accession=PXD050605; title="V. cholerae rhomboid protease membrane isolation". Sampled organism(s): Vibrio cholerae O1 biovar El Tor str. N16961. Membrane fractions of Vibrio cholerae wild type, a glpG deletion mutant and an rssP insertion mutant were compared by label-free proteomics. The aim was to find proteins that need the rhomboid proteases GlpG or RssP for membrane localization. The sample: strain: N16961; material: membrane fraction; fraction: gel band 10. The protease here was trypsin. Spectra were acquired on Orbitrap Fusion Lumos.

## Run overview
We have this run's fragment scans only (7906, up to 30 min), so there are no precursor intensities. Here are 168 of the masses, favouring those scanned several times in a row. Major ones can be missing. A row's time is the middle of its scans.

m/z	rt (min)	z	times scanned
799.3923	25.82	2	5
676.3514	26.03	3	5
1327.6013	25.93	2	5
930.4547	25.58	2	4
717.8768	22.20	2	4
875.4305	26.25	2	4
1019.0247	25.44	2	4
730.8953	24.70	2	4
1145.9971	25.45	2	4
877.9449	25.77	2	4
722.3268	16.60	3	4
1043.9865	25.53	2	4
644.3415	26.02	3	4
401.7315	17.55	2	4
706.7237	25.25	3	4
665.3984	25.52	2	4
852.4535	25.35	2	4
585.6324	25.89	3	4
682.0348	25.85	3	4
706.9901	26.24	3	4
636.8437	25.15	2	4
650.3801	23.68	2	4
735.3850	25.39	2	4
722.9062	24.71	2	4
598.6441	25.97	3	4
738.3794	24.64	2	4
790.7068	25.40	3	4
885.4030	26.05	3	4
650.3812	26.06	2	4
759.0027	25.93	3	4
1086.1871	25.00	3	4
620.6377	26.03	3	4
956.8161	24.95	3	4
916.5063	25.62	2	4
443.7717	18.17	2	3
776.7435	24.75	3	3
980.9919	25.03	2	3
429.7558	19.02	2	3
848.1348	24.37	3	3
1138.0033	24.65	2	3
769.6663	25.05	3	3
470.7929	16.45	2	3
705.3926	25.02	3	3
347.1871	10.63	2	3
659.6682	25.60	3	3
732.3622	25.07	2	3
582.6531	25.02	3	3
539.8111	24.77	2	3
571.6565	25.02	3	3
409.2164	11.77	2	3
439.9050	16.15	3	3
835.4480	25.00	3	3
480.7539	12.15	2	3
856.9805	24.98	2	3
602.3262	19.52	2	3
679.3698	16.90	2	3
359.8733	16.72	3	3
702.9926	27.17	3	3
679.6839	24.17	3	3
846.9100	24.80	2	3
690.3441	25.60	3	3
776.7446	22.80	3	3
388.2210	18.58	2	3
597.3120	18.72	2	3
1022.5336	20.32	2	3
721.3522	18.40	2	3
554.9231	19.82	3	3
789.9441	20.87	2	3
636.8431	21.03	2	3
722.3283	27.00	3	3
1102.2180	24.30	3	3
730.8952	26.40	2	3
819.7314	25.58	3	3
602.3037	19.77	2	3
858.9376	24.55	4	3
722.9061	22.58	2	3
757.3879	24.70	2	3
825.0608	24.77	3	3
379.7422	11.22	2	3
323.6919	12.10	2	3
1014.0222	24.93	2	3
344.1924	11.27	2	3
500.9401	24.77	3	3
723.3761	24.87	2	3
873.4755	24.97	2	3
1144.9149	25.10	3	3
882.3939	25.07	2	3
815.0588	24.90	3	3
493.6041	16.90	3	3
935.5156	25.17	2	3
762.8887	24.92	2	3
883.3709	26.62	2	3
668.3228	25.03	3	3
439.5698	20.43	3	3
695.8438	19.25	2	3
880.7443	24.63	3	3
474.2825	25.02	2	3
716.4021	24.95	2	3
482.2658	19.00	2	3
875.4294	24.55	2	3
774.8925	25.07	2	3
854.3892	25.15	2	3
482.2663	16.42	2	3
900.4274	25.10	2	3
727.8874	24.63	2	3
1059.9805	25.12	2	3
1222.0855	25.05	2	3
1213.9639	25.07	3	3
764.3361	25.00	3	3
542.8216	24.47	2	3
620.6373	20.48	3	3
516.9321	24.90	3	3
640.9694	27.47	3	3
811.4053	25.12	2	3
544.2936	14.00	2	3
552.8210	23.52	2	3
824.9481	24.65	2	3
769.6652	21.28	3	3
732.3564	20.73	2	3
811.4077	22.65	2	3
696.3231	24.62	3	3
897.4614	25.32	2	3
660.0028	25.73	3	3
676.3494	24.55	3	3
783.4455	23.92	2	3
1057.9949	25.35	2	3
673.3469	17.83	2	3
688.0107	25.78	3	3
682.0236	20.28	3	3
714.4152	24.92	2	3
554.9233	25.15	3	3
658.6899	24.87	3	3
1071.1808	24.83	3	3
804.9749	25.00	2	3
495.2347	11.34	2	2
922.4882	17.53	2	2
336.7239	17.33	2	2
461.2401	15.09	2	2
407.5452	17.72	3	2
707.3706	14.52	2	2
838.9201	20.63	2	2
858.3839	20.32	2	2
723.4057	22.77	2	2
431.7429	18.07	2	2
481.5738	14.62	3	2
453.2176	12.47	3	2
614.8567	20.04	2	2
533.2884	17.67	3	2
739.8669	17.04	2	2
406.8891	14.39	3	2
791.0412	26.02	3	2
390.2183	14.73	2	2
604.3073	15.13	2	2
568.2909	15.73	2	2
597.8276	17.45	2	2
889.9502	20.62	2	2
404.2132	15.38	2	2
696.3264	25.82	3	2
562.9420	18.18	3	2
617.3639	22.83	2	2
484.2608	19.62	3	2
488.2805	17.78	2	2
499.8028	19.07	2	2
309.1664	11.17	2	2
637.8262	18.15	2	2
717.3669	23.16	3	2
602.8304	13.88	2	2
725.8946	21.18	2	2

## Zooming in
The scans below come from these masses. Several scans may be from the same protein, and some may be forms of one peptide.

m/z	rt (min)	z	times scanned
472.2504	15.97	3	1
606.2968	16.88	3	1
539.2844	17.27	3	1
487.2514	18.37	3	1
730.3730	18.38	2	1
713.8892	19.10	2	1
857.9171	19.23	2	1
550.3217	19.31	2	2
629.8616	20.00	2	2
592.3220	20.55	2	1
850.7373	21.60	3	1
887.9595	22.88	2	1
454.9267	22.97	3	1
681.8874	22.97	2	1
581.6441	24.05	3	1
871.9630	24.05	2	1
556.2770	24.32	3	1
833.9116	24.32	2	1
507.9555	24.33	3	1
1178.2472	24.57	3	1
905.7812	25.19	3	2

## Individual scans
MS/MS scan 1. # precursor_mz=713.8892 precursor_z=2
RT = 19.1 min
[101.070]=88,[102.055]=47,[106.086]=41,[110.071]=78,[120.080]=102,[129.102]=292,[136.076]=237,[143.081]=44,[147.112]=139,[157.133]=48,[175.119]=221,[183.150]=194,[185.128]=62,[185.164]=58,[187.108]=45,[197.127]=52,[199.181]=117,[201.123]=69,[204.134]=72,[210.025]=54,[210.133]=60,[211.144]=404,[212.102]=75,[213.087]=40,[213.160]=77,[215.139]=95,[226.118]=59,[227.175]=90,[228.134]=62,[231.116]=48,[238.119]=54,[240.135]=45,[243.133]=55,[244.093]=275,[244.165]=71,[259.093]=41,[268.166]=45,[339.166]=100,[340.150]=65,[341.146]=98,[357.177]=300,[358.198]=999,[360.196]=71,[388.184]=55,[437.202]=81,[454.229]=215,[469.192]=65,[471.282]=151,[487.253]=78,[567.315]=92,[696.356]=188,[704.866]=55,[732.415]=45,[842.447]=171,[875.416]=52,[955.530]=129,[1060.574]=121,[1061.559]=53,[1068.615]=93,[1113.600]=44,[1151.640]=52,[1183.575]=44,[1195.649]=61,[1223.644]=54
Call: SREVFIVATGYKG
Assignment confidence: 90%
Competing matches: none in contention
Ions assigned: {"y2": 204.13, "y9": 955.53, "b6": 732.42, "b10": 1060.57, "b11": 1223.64, "y2-17": 187.11, "b6-17^2": 358.20, "a11": 1195.65, "Imm-E": 102.06, "Imm-F": 120.08, "Imm-Y": 136.08}

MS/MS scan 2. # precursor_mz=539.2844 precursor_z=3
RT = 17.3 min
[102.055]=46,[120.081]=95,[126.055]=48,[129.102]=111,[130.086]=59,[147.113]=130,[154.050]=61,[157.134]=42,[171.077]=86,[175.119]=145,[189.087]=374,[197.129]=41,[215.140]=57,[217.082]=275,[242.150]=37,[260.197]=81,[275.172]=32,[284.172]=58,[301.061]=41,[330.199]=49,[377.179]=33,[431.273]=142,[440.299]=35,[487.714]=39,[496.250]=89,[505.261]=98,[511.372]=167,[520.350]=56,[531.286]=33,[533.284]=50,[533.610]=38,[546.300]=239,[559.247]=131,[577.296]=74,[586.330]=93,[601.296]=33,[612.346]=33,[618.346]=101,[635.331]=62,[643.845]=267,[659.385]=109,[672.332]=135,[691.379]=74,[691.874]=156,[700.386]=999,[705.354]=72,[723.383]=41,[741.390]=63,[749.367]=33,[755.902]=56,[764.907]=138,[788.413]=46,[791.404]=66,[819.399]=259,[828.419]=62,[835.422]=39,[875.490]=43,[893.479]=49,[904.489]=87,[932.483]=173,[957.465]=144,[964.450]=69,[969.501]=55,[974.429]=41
Call: SELDRLNELDQKR
Assignment confidence: 99%
Competing matches: none in contention
Ions assigned: {"y1": 175.12, "y3": 431.27, "y4": 546.30, "y5": 659.39, "y5^2": 330.20, "y9^2": 586.33, "y10^2": 643.85, "y11^2": 700.39, "y12^2": 764.91, "b2": 217.08, "b5": 601.30, "b7": 828.42, "b8": 957.47, "y10-17^2": 635.33, "y11-18^2": 691.38, "y11-17^2": 691.87, "y12-18^2": 755.90, "a2": 189.09, "prec-18^3": 533.28, "prec-17^3": 533.61, "Imm-E": 102.06}
Apparently also in the isolation window: IAGINIPDHK/2 at m/z 539.31, with y1 147.11, b3 242.15, y2 284.17, y4 496.25, y6 723.38, y8 893.48

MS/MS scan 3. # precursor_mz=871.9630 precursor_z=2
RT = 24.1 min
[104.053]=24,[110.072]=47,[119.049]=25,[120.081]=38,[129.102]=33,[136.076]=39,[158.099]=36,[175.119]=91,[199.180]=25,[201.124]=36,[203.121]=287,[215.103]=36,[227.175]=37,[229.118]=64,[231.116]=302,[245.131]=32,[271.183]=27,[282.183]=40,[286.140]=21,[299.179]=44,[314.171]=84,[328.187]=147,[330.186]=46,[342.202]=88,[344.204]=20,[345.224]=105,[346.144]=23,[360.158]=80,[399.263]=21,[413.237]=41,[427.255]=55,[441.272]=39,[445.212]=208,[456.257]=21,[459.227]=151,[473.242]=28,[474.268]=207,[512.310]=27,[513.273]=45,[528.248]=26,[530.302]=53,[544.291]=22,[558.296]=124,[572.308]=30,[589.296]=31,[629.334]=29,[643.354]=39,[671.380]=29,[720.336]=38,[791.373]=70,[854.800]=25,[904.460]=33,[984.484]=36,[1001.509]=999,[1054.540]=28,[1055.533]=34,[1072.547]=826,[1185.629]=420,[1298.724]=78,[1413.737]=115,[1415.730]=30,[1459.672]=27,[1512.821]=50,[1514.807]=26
Call: MVVDLIAPIAMDEGLR
Assignment confidence: 99%
Competing matches: none in contention
Ions assigned: {"y1": 175.12, "y3": 345.22, "y4": 474.27, "y5": 589.30, "y6": 720.34, "y7": 791.37, "y8": 904.46, "y9": 1001.51, "y10": 1072.55, "y11": 1185.63, "y12": 1298.72, "y13": 1413.74, "y14": 1512.82, "b2": 231.12, "b3": 330.19, "b4": 445.21, "b5": 558.30, "b6": 671.38, "y4-18": 456.26, "y9-17": 984.48, "y10-18": 1054.54, "a2": 203.12, "a5": 530.30, "int LI-28": 199.18, "int DL-28": 201.12, "int VD": 215.10, "int LI": 227.18, "int DL": 229.12, "int IAP": 282.18, "int VVD": 314.17, "int VDL": 328.19, "int DLI": 342.20, "int DLIA": 413.24, "int VVDL": 427.26, "int VDLI": 441.27, "int PIAMD": 528.25, "Imm-M": 104.05}

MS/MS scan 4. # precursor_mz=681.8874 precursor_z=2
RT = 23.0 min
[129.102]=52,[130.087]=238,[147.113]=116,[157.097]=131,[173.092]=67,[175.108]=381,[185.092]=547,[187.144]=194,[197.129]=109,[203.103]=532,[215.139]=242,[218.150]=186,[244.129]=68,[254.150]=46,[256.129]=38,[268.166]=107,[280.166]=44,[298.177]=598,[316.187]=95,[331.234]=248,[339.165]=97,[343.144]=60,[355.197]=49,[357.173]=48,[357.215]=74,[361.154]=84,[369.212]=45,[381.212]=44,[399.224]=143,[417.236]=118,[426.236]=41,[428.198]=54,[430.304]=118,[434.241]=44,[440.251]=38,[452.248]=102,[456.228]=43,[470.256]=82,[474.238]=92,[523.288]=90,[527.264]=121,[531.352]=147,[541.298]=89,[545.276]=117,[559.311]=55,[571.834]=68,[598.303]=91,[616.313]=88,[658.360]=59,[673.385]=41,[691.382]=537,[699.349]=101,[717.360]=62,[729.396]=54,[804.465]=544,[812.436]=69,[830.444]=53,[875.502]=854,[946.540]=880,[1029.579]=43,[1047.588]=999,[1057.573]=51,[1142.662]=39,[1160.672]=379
Call: TTLTAAIC(cam)TVLAK
Assignment confidence: 99%
Competing matches: none in contention
Ions assigned: {"y1": 147.11, "y2": 218.15, "y3": 331.23, "y4": 430.30, "y5": 531.35, "y6": 691.38, "y7": 804.47, "y8": 875.50, "y9": 946.54, "y10": 1047.59, "y11": 1160.67, "b2": 203.10, "b3": 316.19, "b4": 417.24, "b6": 559.31, "y1-18": 129.10, "y1-17": 130.09, "y10-18": 1029.58, "y11-18": 1142.66, "y11-18^2": 571.83, "b2-18": 185.09, "b3-18": 298.18, "b4-18": 399.22, "b5-18": 470.26, "b6-18": 541.30, "a2": 175.11, "int TA": 173.09, "int TL-28": 187.14, "int TL-18": 197.13, "int TL": 215.14, "int TAA": 244.13, "int C(cam)TV-18": 343.14, "int LTAA": 357.22, "int C(cam)TV": 361.15, "int IC(cam)TV": 474.24}

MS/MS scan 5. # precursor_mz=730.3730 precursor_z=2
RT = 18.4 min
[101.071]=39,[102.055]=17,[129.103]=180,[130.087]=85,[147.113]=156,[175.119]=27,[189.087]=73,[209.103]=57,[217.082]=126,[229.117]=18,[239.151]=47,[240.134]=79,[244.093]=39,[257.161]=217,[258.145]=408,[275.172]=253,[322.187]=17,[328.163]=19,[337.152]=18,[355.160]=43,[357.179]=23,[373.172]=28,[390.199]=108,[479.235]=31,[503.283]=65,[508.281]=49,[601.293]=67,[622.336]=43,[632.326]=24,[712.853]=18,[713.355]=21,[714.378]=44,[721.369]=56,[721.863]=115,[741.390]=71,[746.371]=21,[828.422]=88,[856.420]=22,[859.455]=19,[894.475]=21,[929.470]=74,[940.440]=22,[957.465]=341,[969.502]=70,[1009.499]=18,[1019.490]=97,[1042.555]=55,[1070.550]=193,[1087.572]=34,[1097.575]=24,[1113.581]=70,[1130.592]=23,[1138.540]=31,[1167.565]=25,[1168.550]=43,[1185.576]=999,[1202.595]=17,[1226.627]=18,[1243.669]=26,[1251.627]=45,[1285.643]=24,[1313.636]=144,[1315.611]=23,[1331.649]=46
Against scan 2, this peptide measures about 156.10 Da lighter. Shared peaks include that scan's b2, b5, b7 and b8. Shifted by that mass, divided by the ion's charge: scan 2's y3 to 275.17 (y2 here), y4 to 390.20 (y3 here), y5 to 503.28 (y4 here), y9^2 to 508.28 (y8^2 here), y11^2 to 622.34 (y10^2 here).
Call: SELDRLNELDQK
Assignment confidence: 99%
Competing matches: none in contention
Ions assigned: {"y1": 147.11, "y2": 275.17, "y3": 390.20, "y4": 503.28, "y5": 632.33, "y6": 746.37, "y7": 859.46, "y8^2": 508.28, "y10": 1243.67, "y10^2": 622.34, "b2": 217.08, "b5": 601.29, "b6": 714.38, "b7": 828.42, "b8": 957.47, "b8^2": 479.24, "b9": 1070.55, "b10": 1185.58, "b11": 1313.64, "y1-18": 129.10, "y1-17": 130.09, "y2-18": 257.16, "y2-17": 258.15, "y3-17": 373.17, "b8-17": 940.44, "b10-18": 1167.57, "b10-17": 1168.55, "a2": 189.09, "a8": 929.47, "a9": 1042.56, "a11": 1285.64, "prec-18^2": 721.37, "prec-17^2": 721.86, "int LD": 229.12, "int NE": 244.09, "int LNE": 357.18, "Imm-Q": 101.07, "Imm-E": 102.06}

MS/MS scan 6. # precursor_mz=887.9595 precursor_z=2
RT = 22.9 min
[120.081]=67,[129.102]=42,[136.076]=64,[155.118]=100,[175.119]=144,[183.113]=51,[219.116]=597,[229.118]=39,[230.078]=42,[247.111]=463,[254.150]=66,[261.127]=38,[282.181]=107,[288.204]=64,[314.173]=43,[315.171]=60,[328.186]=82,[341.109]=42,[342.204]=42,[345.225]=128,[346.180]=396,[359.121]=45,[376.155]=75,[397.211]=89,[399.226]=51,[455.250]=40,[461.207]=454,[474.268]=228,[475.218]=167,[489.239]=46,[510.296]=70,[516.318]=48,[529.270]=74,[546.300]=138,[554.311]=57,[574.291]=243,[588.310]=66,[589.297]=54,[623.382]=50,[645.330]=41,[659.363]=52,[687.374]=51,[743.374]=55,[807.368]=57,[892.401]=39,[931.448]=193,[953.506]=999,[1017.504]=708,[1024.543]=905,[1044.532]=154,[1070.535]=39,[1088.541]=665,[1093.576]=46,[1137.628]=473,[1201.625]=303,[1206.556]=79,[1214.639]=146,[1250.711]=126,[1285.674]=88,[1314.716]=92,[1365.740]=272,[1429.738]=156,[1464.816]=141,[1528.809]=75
Against scan 3, the neutral mass is about 31.99 Da heavier. The peaks in common include scan 3's y1, y3, y4 and y5.
Call: M(ox)VVDLIAPIAM(ox)DEGLR
Assignment confidence: 99%
Competing matches: none in contention
Ions assigned: {"y1": 175.12, "y2": 288.20, "y3": 345.23, "y4": 474.27, "y5": 589.30, "y7": 807.37, "y9": 1017.50, "y10": 1088.54, "y11": 1201.63, "y12": 1314.72, "y13": 1429.74, "y14": 1528.81, "b2": 247.11, "b3": 346.18, "b4": 461.21, "b5": 574.29, "b6": 687.37, "y7-64": 743.37, "y9-64": 953.51, "y10-64": 1024.54, "y10-18": 1070.54, "y11-64": 1137.63, "y12-64": 1250.71, "y13-64": 1365.74, "y14-64": 1464.82, "b2-64": 183.11, "b3-64": 282.18, "b4-64": 397.21, "b5-64": 510.30, "b6-64": 623.38, "a2": 219.12, "a5": 546.30, "int DL": 229.12, "int VVD": 314.17, "int VDL": 328.19, "int DLI": 342.20}
Apparently also in the isolation window: DGGEMAGLLGENDVEIR/2 at m/z 887.92, with b3 230.08, b4 359.12, y4 516.32, y8 931.45, y9 1044.53, y11 1214.64, y12 1285.67

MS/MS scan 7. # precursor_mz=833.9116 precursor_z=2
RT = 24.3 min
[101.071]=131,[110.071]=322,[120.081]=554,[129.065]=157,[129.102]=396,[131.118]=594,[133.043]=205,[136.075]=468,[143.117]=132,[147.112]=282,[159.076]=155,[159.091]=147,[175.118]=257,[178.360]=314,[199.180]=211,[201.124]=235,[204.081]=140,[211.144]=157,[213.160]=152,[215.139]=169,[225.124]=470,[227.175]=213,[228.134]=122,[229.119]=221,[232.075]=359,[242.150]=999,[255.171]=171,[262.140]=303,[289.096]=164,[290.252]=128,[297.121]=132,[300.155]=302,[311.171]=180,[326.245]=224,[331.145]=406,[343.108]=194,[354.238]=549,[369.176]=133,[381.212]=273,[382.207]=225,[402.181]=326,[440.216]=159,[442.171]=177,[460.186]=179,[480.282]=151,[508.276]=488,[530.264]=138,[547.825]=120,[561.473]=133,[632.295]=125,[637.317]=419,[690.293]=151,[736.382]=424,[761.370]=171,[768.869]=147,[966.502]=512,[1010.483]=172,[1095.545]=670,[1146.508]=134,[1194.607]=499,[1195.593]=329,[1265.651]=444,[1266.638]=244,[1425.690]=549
Call: LQC(cam)AVEMVVEFVDK
Assignment confidence: 99%
Competing matches: none in contention
Ions assigned: {"y1": 147.11, "y2": 262.14, "y4": 508.28, "y5": 637.32, "y6": 736.38, "y8": 966.50, "y9": 1095.55, "y10": 1194.61, "y11": 1265.65, "y12": 1425.69, "b2": 242.15, "b3": 402.18, "y1-18": 129.10, "y13-17^2": 768.87, "b2-17": 225.12, "int AVE": 300.16, "int C(cam)AV": 331.15, "int C(cam)AVE": 460.19, "Imm-Q": 101.07, "Imm-F": 120.08, "Imm-C(cam)": 133.04}

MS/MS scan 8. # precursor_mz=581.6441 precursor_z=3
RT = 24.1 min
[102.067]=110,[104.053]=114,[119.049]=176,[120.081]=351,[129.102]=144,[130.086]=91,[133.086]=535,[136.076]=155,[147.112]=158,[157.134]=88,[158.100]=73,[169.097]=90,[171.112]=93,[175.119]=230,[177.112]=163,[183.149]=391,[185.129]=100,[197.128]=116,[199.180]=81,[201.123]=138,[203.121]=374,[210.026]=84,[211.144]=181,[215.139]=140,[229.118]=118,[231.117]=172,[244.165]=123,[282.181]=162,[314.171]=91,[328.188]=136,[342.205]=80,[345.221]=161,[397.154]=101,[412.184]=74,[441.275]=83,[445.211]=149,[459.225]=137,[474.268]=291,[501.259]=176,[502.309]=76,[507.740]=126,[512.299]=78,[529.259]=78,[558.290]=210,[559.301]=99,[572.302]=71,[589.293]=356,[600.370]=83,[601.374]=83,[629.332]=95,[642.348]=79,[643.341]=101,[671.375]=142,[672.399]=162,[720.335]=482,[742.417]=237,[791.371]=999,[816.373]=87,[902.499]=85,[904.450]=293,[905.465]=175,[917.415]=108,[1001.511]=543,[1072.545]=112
The same neutral mass as scan 3, in a different charge state and at about the same time. Recurring here: scan 3's y3, y4, y5, y6, y7, y8, y9 and y10.
Call: MVVDLIAPIAMDEGLR
Assignment confidence: 99%
Competing matches: none in contention
Ions assigned: {"y1": 175.12, "y3": 345.22, "y4": 474.27, "y5": 589.29, "y6": 720.34, "y7": 791.37, "y8": 904.45, "y9": 1001.51, "y9^2": 501.26, "y10": 1072.55, "b2": 231.12, "b4": 445.21, "b5": 558.29, "b6": 671.38, "b7": 742.42, "a2": 203.12, "int IA-28": 157.13, "int AP": 169.10, "int GL": 171.11, "int PI-28": 183.15, "int IA": 185.13, "int DL-28": 201.12, "int PI": 211.14, "int DL": 229.12, "int IAP": 282.18, "int VVD": 314.17, "int VDL": 328.19, "Imm-M": 104.05}

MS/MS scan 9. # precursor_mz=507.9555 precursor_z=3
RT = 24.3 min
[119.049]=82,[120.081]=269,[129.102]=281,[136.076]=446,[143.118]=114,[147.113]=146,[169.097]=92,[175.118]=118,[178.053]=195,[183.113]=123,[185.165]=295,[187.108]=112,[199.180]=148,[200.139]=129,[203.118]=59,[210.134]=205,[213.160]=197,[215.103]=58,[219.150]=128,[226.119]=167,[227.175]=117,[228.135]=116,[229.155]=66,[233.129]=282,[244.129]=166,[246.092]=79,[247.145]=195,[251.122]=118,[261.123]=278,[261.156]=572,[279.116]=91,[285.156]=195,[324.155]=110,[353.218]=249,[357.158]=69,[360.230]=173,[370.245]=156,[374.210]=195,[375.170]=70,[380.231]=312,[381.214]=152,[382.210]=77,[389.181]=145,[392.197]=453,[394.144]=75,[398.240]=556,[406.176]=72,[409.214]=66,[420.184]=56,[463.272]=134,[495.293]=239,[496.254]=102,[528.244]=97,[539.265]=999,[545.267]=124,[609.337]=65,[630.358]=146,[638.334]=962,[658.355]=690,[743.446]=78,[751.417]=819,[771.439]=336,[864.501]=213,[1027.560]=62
Call: QVGIPYIIVFMNK
Assignment confidence: 99%
Competing matches: none in contention
Ions assigned: {"y1": 147.11, "y2": 261.16, "y3": 392.20, "y4": 539.27, "y5": 638.33, "y6": 751.42, "y7": 864.50, "y8": 1027.56, "b2": 228.14, "b3": 285.16, "b4": 398.24, "b5": 495.29, "b6": 658.36, "b7": 771.44, "y1-18": 129.10, "y2-17": 244.13, "y3-17": 375.17, "b4-18": 380.23, "b4-17": 381.21, "a2": 200.14, "a4": 370.25, "a6": 630.36, "a7": 743.45, "int IV-28": 185.17, "int II-28": 199.18, "int IV": 213.16, "int VF-28": 219.15, "int II": 227.18, "int PY-28": 233.13, "int MN": 246.09, "int VF": 247.15, "int FM-28": 251.12, "int PY": 261.12, "int FM": 279.12, "int IVF": 360.23, "int IPY": 374.21, "Imm-F": 120.08, "Imm-Y": 136.08}

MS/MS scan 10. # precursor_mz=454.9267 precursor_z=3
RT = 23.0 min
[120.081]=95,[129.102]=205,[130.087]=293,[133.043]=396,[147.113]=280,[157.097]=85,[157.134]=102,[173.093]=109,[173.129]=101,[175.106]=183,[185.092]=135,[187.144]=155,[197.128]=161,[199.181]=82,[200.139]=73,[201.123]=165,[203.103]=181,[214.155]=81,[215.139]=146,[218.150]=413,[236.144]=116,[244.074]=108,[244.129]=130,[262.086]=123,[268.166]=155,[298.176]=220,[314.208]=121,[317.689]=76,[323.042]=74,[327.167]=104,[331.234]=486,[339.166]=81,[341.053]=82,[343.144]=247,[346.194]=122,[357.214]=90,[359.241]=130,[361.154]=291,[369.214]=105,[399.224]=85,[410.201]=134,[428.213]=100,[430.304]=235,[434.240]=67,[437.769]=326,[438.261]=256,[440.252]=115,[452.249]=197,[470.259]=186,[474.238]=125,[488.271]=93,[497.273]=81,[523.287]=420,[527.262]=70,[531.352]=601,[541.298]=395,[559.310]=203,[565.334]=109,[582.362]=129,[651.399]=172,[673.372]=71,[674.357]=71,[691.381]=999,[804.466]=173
Same neutral mass as scan 4, at another charge and at about the same time. Recurring here: scan 4's b6, y1, y2, y3, y4, y5, y6 and y7.
Call: TTLTAAIC(cam)TVLAK
Assignment confidence: 99%
Competing matches: none in contention
Ions assigned: {"y1": 147.11, "y2": 218.15, "y3": 331.23, "y4": 430.30, "y5": 531.35, "y6": 691.38, "y6^2": 346.19, "y7": 804.47, "b2": 203.10, "b5": 488.27, "b6": 559.31, "y1-18": 129.10, "y1-17": 130.09, "y2-18": 200.14, "y2-17": 201.12, "y3-17": 314.21, "y6-18": 673.37, "y6-17": 674.36, "b2-18": 185.09, "b3-18": 298.18, "b4-18": 399.22, "b5-18": 470.26, "b6-18": 541.30, "a2": 175.11, "int TA": 173.09, "int TL-28": 187.14, "int TL-18": 197.13, "int TL": 215.14, "int C(cam)T-18": 244.07, "int TAA": 244.13, "int C(cam)T": 262.09, "int C(cam)TV-18": 343.14, "int LTAA": 357.21, "int C(cam)TV": 361.15, "int IC(cam)TV": 474.24, "Imm-C(cam)": 133.04}

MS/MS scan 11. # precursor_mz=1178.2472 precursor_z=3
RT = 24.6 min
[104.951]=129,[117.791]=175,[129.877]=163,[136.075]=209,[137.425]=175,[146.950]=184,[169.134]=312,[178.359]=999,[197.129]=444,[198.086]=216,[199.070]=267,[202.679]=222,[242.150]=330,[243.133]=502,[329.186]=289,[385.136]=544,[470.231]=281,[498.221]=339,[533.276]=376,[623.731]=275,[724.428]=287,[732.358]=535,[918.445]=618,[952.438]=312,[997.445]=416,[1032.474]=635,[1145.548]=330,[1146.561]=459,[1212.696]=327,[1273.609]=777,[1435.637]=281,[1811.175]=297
Call: ELLSEYDFPGDDLPVIQGSALGALNGEAQWEAK
Assignment confidence: 90%
Competing matches: none in contention
Ions assigned: {"y4": 533.28, "y6": 732.36, "y8": 918.45, "y9": 1032.47, "y10": 1145.55, "y12": 1273.61, "b2": 243.13, "b8": 997.45, "y3-18": 329.19, "int PV-28": 169.13, "int PV": 197.13, "int IQ": 242.15, "int PGDD": 385.14, "int PGDDL": 498.22, "Imm-Y": 136.08, "y10 M+1": 1146.56}

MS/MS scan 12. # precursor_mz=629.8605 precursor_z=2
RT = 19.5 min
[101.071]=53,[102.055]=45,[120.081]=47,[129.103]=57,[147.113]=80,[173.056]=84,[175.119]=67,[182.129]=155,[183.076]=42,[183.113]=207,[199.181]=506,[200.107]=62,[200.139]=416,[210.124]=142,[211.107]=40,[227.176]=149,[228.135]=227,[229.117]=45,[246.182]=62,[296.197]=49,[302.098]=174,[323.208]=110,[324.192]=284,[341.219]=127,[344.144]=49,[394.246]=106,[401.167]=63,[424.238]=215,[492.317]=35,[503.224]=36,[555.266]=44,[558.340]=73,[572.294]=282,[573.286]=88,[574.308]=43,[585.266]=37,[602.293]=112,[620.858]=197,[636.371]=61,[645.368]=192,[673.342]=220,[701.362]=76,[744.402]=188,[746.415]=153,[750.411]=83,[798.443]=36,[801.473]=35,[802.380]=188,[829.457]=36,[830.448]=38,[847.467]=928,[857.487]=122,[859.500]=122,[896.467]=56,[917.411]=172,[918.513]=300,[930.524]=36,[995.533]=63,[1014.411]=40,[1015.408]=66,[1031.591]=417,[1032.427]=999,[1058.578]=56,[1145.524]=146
Call: QVLAPNGSFVVK
Assignment confidence: 99%
Competing matches: none in contention
Ions assigned: {"y1": 147.11, "y2": 246.18, "y4": 492.32, "y6": 636.37, "y7": 750.41, "y8": 847.47, "y8^2": 424.24, "y9": 918.51, "y10": 1031.59, "b2": 228.14, "b3": 341.22, "y1-18": 129.10, "y8-18": 829.46, "y8-17": 830.45, "b2-18": 210.12, "b2-17": 211.11, "b3-18": 323.21, "b3-17": 324.19, "b4-18": 394.25, "b9-18": 896.47, "b10-18": 995.53, "a1": 101.07, "a2": 200.14, "prec-18^2": 620.86, "int PNGSF": 503.22, "int PNGSFV": 602.29, "Imm-F": 120.08}
Apparently also in the isolation window: GDEVLTSGGLVGR/2 at m/z 630.33, with b2 173.06, y1 175.12, b3 302.10, b4 401.17, y6 558.34, y7 645.37, y8 746.42, y9 859.50

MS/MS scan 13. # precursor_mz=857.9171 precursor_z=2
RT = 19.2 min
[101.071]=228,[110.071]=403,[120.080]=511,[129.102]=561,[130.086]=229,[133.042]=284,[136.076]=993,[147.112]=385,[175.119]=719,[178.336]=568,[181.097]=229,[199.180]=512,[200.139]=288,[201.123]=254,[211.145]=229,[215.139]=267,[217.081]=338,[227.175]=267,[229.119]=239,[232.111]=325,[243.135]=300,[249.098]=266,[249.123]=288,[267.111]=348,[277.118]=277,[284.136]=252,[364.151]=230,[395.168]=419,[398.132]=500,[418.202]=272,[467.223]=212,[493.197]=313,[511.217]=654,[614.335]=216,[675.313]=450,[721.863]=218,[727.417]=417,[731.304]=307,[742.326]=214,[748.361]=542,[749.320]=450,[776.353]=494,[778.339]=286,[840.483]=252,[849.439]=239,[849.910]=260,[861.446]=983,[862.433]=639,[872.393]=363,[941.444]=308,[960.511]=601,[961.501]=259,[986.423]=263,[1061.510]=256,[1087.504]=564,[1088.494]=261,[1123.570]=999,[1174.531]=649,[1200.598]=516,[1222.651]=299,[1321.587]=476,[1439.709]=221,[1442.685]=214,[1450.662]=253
Call: FESEVYVLSKDEGGR
Assignment confidence: 99%
Competing matches: none in contention
Ions assigned: {"y1": 175.12, "y4": 418.20, "y7": 748.36, "y8": 861.45, "y9": 960.51, "y10": 1123.57, "y11": 1222.65, "b2": 277.12, "b3": 364.15, "b4": 493.20, "a2": 249.12, "Imm-F": 120.08, "Imm-Y": 136.08}

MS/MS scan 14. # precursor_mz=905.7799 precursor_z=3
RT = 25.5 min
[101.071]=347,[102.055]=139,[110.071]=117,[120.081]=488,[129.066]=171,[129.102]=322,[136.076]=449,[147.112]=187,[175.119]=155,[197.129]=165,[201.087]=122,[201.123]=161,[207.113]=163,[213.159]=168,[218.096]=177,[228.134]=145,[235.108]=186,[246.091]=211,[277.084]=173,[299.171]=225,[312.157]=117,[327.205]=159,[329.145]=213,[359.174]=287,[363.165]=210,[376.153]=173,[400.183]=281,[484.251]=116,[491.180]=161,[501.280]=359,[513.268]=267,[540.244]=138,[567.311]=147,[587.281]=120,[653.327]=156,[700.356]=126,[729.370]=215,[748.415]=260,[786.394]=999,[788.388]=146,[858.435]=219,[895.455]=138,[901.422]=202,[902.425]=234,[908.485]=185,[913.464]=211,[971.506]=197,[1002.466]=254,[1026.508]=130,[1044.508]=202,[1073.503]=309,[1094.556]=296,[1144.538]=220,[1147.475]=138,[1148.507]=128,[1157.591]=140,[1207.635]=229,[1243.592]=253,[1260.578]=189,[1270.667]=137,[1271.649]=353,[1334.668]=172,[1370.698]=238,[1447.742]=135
Call: NMITGAAQMDGGILVVAATDGPMPQTR
Assignment confidence: 99%
Competing matches: none in contention
Ions assigned: {"y1": 175.12, "y4": 501.28, "y6": 729.37, "y7": 786.39, "y8": 901.42, "y9": 1002.47, "y10": 1073.50, "y11": 1144.54, "y12": 1243.59, "b2": 246.09, "b3": 359.17, "b12": 1147.48, "b13": 1260.58, "y4-17": 484.25, "a2": 218.10, "int GGI": 228.13, "Imm-Q": 101.07}

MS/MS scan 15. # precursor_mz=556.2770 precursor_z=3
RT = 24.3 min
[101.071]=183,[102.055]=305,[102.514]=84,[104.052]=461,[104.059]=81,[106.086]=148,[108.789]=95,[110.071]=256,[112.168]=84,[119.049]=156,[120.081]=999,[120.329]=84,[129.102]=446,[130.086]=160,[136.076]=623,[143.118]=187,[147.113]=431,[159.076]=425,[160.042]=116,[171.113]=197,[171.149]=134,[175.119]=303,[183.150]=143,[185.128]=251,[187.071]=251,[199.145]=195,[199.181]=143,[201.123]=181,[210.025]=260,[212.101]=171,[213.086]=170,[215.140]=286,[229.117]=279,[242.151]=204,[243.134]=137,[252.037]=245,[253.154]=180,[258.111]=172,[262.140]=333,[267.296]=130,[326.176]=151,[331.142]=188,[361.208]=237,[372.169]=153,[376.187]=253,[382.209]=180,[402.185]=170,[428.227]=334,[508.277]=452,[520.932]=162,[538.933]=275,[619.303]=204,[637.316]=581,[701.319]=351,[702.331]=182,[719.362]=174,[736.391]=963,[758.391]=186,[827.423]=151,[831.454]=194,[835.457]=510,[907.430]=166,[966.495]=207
Same neutral mass as scan 7, at another charge and at about the same time. Recurring here: that scan's b2, b3, y1, y2, y4, y5, y6 and y8.
Call: LQC(cam)AVEMVVEFVDK
Assignment confidence: 99%
Competing matches: none in contention
Ions assigned: {"y1": 147.11, "y2": 262.14, "y3": 361.21, "y4": 508.28, "y5": 637.32, "y6": 736.39, "y7": 835.46, "y8": 966.50, "b2": 242.15, "b3": 402.19, "b6": 701.32, "y1-18": 129.10, "y1-17": 130.09, "y5-18": 619.30, "y6-17": 719.36, "int C(cam)AV": 331.14, "int VEF": 376.19, "Imm-Q": 101.07, "Imm-E": 102.06, "Imm-M": 104.05, "Imm-F": 120.08}

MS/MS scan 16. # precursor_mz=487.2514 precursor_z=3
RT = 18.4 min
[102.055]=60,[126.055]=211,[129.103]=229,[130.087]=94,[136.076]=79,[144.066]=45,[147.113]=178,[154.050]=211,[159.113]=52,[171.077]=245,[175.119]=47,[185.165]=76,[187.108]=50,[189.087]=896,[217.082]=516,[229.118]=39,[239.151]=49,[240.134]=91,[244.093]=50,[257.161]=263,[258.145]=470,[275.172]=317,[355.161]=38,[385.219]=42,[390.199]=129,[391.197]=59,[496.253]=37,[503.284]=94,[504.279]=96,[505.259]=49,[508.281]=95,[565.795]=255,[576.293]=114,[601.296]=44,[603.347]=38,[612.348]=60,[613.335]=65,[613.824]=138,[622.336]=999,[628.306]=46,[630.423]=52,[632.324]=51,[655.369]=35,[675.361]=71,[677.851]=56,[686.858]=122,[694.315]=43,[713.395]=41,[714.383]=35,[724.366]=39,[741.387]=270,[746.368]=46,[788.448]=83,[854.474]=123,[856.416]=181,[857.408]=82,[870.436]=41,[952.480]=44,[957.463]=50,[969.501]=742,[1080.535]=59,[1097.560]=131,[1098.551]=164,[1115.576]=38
Same neutral mass as scan 5, in a different charge state and at about the same time. Recurring here: scan 5's y1, y2, y3, y4, y5, y6, y8^2 and y10^2.
Call: SELDRLNELDQK
Assignment confidence: 99%
Competing matches: none in contention
Ions assigned: {"y1": 147.11, "y2": 275.17, "y3": 390.20, "y4": 503.28, "y5": 632.32, "y6": 746.37, "y8^2": 508.28, "y9^2": 565.80, "y10^2": 622.34, "y11^2": 686.86, "b2": 217.08, "b5": 601.30, "b6": 714.38, "b8": 957.46, "y1-18": 129.10, "y1-17": 130.09, "y2-18": 257.16, "y2-17": 258.15, "y10-18^2": 613.34, "y10-17^2": 613.82, "y11-18^2": 677.85, "a2": 189.09, "int LD": 229.12, "int NE": 244.09, "int LDR": 385.22, "Imm-E": 102.06}

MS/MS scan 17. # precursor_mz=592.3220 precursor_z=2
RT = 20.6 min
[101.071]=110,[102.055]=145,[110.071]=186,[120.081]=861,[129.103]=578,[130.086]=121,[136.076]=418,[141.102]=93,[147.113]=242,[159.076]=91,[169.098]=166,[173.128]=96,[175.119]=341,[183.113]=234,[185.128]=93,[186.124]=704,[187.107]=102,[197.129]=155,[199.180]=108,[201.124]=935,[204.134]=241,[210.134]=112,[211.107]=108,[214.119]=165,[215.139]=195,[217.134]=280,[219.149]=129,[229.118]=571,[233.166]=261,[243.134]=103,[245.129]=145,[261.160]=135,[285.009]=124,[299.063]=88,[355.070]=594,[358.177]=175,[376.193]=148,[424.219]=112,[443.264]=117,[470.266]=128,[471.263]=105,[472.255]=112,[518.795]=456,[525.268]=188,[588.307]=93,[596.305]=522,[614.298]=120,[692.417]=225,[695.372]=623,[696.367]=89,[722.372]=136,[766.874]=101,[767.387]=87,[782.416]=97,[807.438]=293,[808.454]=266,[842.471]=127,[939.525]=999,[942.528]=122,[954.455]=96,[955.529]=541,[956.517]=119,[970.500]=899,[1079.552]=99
Call: EVFIVATGYKG
Assignment confidence: 99%
Competing matches: none in contention
Ions assigned: {"y2": 204.13, "y4": 424.22, "y5": 525.27, "y6": 596.31, "y7": 695.37, "y8": 808.45, "y9": 955.53, "b2": 229.12, "b3": 376.19, "y2-18": 186.12, "y2-17": 187.11, "y10-18^2": 518.80, "b2-18": 211.11, "b3-18": 358.18, "b4-18": 471.26, "a1": 102.06, "a2": 201.12, "int TG": 159.08, "int FI-28": 233.17, "int FI": 261.16, "Imm-F": 120.08, "Imm-Y": 136.08}

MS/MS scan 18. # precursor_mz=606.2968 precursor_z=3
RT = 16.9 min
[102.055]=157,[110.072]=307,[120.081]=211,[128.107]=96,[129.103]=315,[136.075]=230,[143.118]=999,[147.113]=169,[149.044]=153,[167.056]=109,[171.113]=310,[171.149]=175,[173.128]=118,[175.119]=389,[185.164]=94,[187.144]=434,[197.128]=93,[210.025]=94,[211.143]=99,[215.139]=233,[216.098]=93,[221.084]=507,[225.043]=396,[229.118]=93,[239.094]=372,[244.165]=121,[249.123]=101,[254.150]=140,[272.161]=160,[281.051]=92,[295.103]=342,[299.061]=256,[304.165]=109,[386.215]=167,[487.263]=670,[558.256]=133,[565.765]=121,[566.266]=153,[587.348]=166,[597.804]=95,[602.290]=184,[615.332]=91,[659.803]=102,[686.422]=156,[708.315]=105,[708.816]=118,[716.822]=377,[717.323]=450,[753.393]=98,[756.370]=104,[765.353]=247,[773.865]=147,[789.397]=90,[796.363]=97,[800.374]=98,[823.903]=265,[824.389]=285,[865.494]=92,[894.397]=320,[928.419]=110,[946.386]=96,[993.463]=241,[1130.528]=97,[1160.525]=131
Call: GITINTSHVEYDTPNR
Assignment confidence: 99%
Competing matches: none in contention
Ions assigned: {"y1": 175.12, "y3": 386.22, "y4": 487.26, "y5": 602.29, "y6": 765.35, "y7": 894.40, "y8": 993.46, "y9": 1130.53, "y9^2": 565.77, "y11^2": 659.80, "y12^2": 716.82, "b2": 171.11, "b3": 272.16, "y12-17^2": 708.32, "b3-18": 254.15, "a2": 143.12, "a3": 244.17, "int IT-28": 187.14, "int IT-18": 197.13, "int IT": 215.14, "int NT": 216.10, "int VE": 229.12, "Imm-E": 102.06, "Imm-H": 110.07, "Imm-Y": 136.08, "y9^2 M+1": 566.27, "y12-17^2 M+1": 708.82, "y12^2 M+1": 717.32}

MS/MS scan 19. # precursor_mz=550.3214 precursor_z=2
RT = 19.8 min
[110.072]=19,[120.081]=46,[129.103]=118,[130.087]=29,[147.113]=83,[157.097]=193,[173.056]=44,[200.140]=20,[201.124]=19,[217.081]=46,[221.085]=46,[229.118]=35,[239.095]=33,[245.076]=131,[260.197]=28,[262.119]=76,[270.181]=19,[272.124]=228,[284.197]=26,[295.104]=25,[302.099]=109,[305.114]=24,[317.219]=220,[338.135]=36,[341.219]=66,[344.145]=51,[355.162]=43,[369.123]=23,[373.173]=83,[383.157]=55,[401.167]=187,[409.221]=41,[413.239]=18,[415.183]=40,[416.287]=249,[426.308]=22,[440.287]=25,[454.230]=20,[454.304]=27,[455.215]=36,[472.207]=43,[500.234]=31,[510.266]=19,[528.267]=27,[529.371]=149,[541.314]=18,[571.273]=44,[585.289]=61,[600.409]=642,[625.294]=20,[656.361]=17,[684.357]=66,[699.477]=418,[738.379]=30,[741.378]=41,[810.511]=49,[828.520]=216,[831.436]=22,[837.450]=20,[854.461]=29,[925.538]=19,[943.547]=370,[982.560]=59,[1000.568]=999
Call: VGDEVAIVGIK
Assignment confidence: 99%
Competing matches: none in contention
Ions assigned: {"y1": 147.11, "y2": 260.20, "y3": 317.22, "y4": 416.29, "y5": 529.37, "y6": 600.41, "y7": 699.48, "y8": 828.52, "y9": 943.55, "y10": 1000.57, "b2": 157.10, "b3": 272.12, "b4": 401.17, "b5": 500.23, "b6": 571.27, "b7": 684.36, "y1-17": 130.09, "y8-18": 810.51, "y9-18": 925.54, "y10-18": 982.56, "b4-18": 383.16, "a2": 129.10, "a4": 373.17, "a7": 656.36, "prec-18^2": 541.31, "int GD": 173.06, "int EV-28": 201.12, "int DE-28": 217.08, "int EV": 229.12, "int DE": 245.08, "int IVG": 270.18, "int VAI": 284.20, "int GDE": 302.10, "int AIVG": 341.22, "int DEV": 344.15, "int EVAI": 413.24, "int DEVA": 415.18}

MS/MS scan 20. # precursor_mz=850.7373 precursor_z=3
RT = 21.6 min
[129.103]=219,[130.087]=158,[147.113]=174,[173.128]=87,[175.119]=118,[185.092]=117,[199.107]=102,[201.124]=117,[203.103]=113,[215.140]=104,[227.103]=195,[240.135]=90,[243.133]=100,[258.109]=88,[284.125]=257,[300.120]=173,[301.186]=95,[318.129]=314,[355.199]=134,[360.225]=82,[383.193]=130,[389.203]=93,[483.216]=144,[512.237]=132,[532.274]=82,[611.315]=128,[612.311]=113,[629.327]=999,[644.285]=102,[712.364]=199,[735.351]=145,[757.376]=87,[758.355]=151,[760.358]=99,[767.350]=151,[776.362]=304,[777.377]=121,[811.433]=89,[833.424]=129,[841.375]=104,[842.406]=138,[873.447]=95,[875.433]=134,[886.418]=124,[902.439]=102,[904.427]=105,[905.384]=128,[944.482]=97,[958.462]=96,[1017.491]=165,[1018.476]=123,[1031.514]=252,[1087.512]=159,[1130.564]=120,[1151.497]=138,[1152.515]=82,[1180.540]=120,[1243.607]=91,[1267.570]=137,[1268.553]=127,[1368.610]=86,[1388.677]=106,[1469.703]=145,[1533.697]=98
Call: TTDVTGSIELPEGVEM(ox)VM(ox)PGDNVK
Assignment confidence: 99%
Competing matches: none in contention
Ions assigned: {"y1": 147.11, "y3": 360.23, "y5": 532.27, "y6": 629.33, "y7": 776.36, "y8": 875.43, "y14": 1533.70, "y14^2": 767.35, "b2": 203.10, "b3": 318.13, "b9": 904.43, "b12": 1243.61, "y1-18": 129.10, "y1-17": 130.09, "y6-18": 611.32, "y7-64": 712.36, "y7-18": 758.36, "y8-64": 811.43, "y9-64": 958.46, "y10-64": 1087.51, "y14-64": 1469.70, "y14-64^2": 735.35, "b2-18": 185.09, "b3-18": 300.12, "b7-18": 644.29, "b8-18": 757.38, "b9-18": 886.42, "int VT-28": 173.13, "int PE-28": 199.11, "int VT": 201.12, "int IE-28": 215.14, "int PE": 227.10, "int IE": 243.13, "int PEG": 284.13, "int PEGV": 383.19, "int PEGVE": 512.24}

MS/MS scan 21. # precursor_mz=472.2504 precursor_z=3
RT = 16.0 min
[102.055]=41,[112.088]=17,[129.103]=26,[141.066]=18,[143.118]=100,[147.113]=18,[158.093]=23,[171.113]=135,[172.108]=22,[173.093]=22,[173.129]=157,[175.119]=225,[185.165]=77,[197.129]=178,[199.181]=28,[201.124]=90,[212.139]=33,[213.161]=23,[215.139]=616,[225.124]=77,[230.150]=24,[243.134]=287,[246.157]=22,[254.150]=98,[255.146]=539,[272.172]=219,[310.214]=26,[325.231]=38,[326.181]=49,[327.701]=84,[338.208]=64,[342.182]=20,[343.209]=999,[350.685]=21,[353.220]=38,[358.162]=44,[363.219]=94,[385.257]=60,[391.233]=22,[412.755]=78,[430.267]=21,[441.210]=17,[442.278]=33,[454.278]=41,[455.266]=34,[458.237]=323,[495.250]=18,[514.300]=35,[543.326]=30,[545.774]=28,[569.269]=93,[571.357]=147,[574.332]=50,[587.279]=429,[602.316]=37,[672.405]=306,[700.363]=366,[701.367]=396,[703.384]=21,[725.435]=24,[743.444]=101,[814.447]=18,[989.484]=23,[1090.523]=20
Call: no reliable match

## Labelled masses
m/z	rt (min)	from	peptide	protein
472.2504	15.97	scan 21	unlabelled	-
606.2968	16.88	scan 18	GITINTSHVEYDTPNR	tufB (or a close relative)
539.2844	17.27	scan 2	SELDRLNELDQKR	DUF2897 domain-containing protein (Q9KQ50)
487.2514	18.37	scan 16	SELDRLNELDQK	DUF2897 domain-containing protein (Q9KQ50)
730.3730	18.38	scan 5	SELDRLNELDQK	DUF2897 domain-containing protein (Q9KQ50)
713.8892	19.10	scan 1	SREVFIVATGYKG	rlmE
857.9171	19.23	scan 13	FESEVYVLSKDEGGR	tufB (or a close relative)
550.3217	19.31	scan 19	VGDEVAIVGIK	tufB (or a close relative)
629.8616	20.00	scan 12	QVLAPNGSFVVK	rlmE
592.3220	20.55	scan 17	EVFIVATGYKG	rlmE
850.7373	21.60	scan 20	TTDVTGSIELPEGVEM(ox)VM(ox)PGDNVK	tufB (or a close relative)
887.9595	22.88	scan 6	M(ox)VVDLIAPIAM(ox)DEGLR	tufB (or a close relative)
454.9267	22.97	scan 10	TTLTAAIC(cam)TVLAK	tufB (or a close relative)
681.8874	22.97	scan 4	TTLTAAIC(cam)TVLAK	tufB (or a close relative)
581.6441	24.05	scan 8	MVVDLIAPIAMDEGLR	tufB (or a close relative)
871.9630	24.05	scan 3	MVVDLIAPIAMDEGLR	tufB (or a close relative)
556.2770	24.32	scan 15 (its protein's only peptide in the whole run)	LQC(cam)AVEMVVEFVDK	atpB (rests on one peptide)
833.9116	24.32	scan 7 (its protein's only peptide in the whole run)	LQC(cam)AVEMVVEFVDK	atpB (rests on one peptide)
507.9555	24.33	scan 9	QVGIPYIIVFMNK	tufB (or a close relative)
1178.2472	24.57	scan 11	ELLSEYDFPGDDLPVIQGSALGALNGEAQWEAK	tufB (or a close relative)
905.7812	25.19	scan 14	NMITGAAQMDGGILVVAATDGPMPQTR	tufB

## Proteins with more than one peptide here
- Scans 1, 12 and 17: 3 peptides of Ribosomal RNA large subunit methyltransferase E (rlmE, Q9KU87). These scans cover residues 153-164 and 197-209 of its 209 residues.
- Scans 2, 5 and 16: 2 peptides of DUF2897 domain-containing protein (VC_2154, Q9KQ50). These scans cover residues 44-56 of its 74 residues.
- Scans 3, 4, 6, 8, 9, 10, 11, 13, 14, 18, 19 and 20: 9 peptides of Elongation factor Tu-B (tufB, Q9KUZ6). These scans cover residues 26-38, 60-75, 91-117, 125-137, 156-188, 239-249, 305-319 and 335-374 of its 394 residues. 8 of the peptides could also come from a close relative.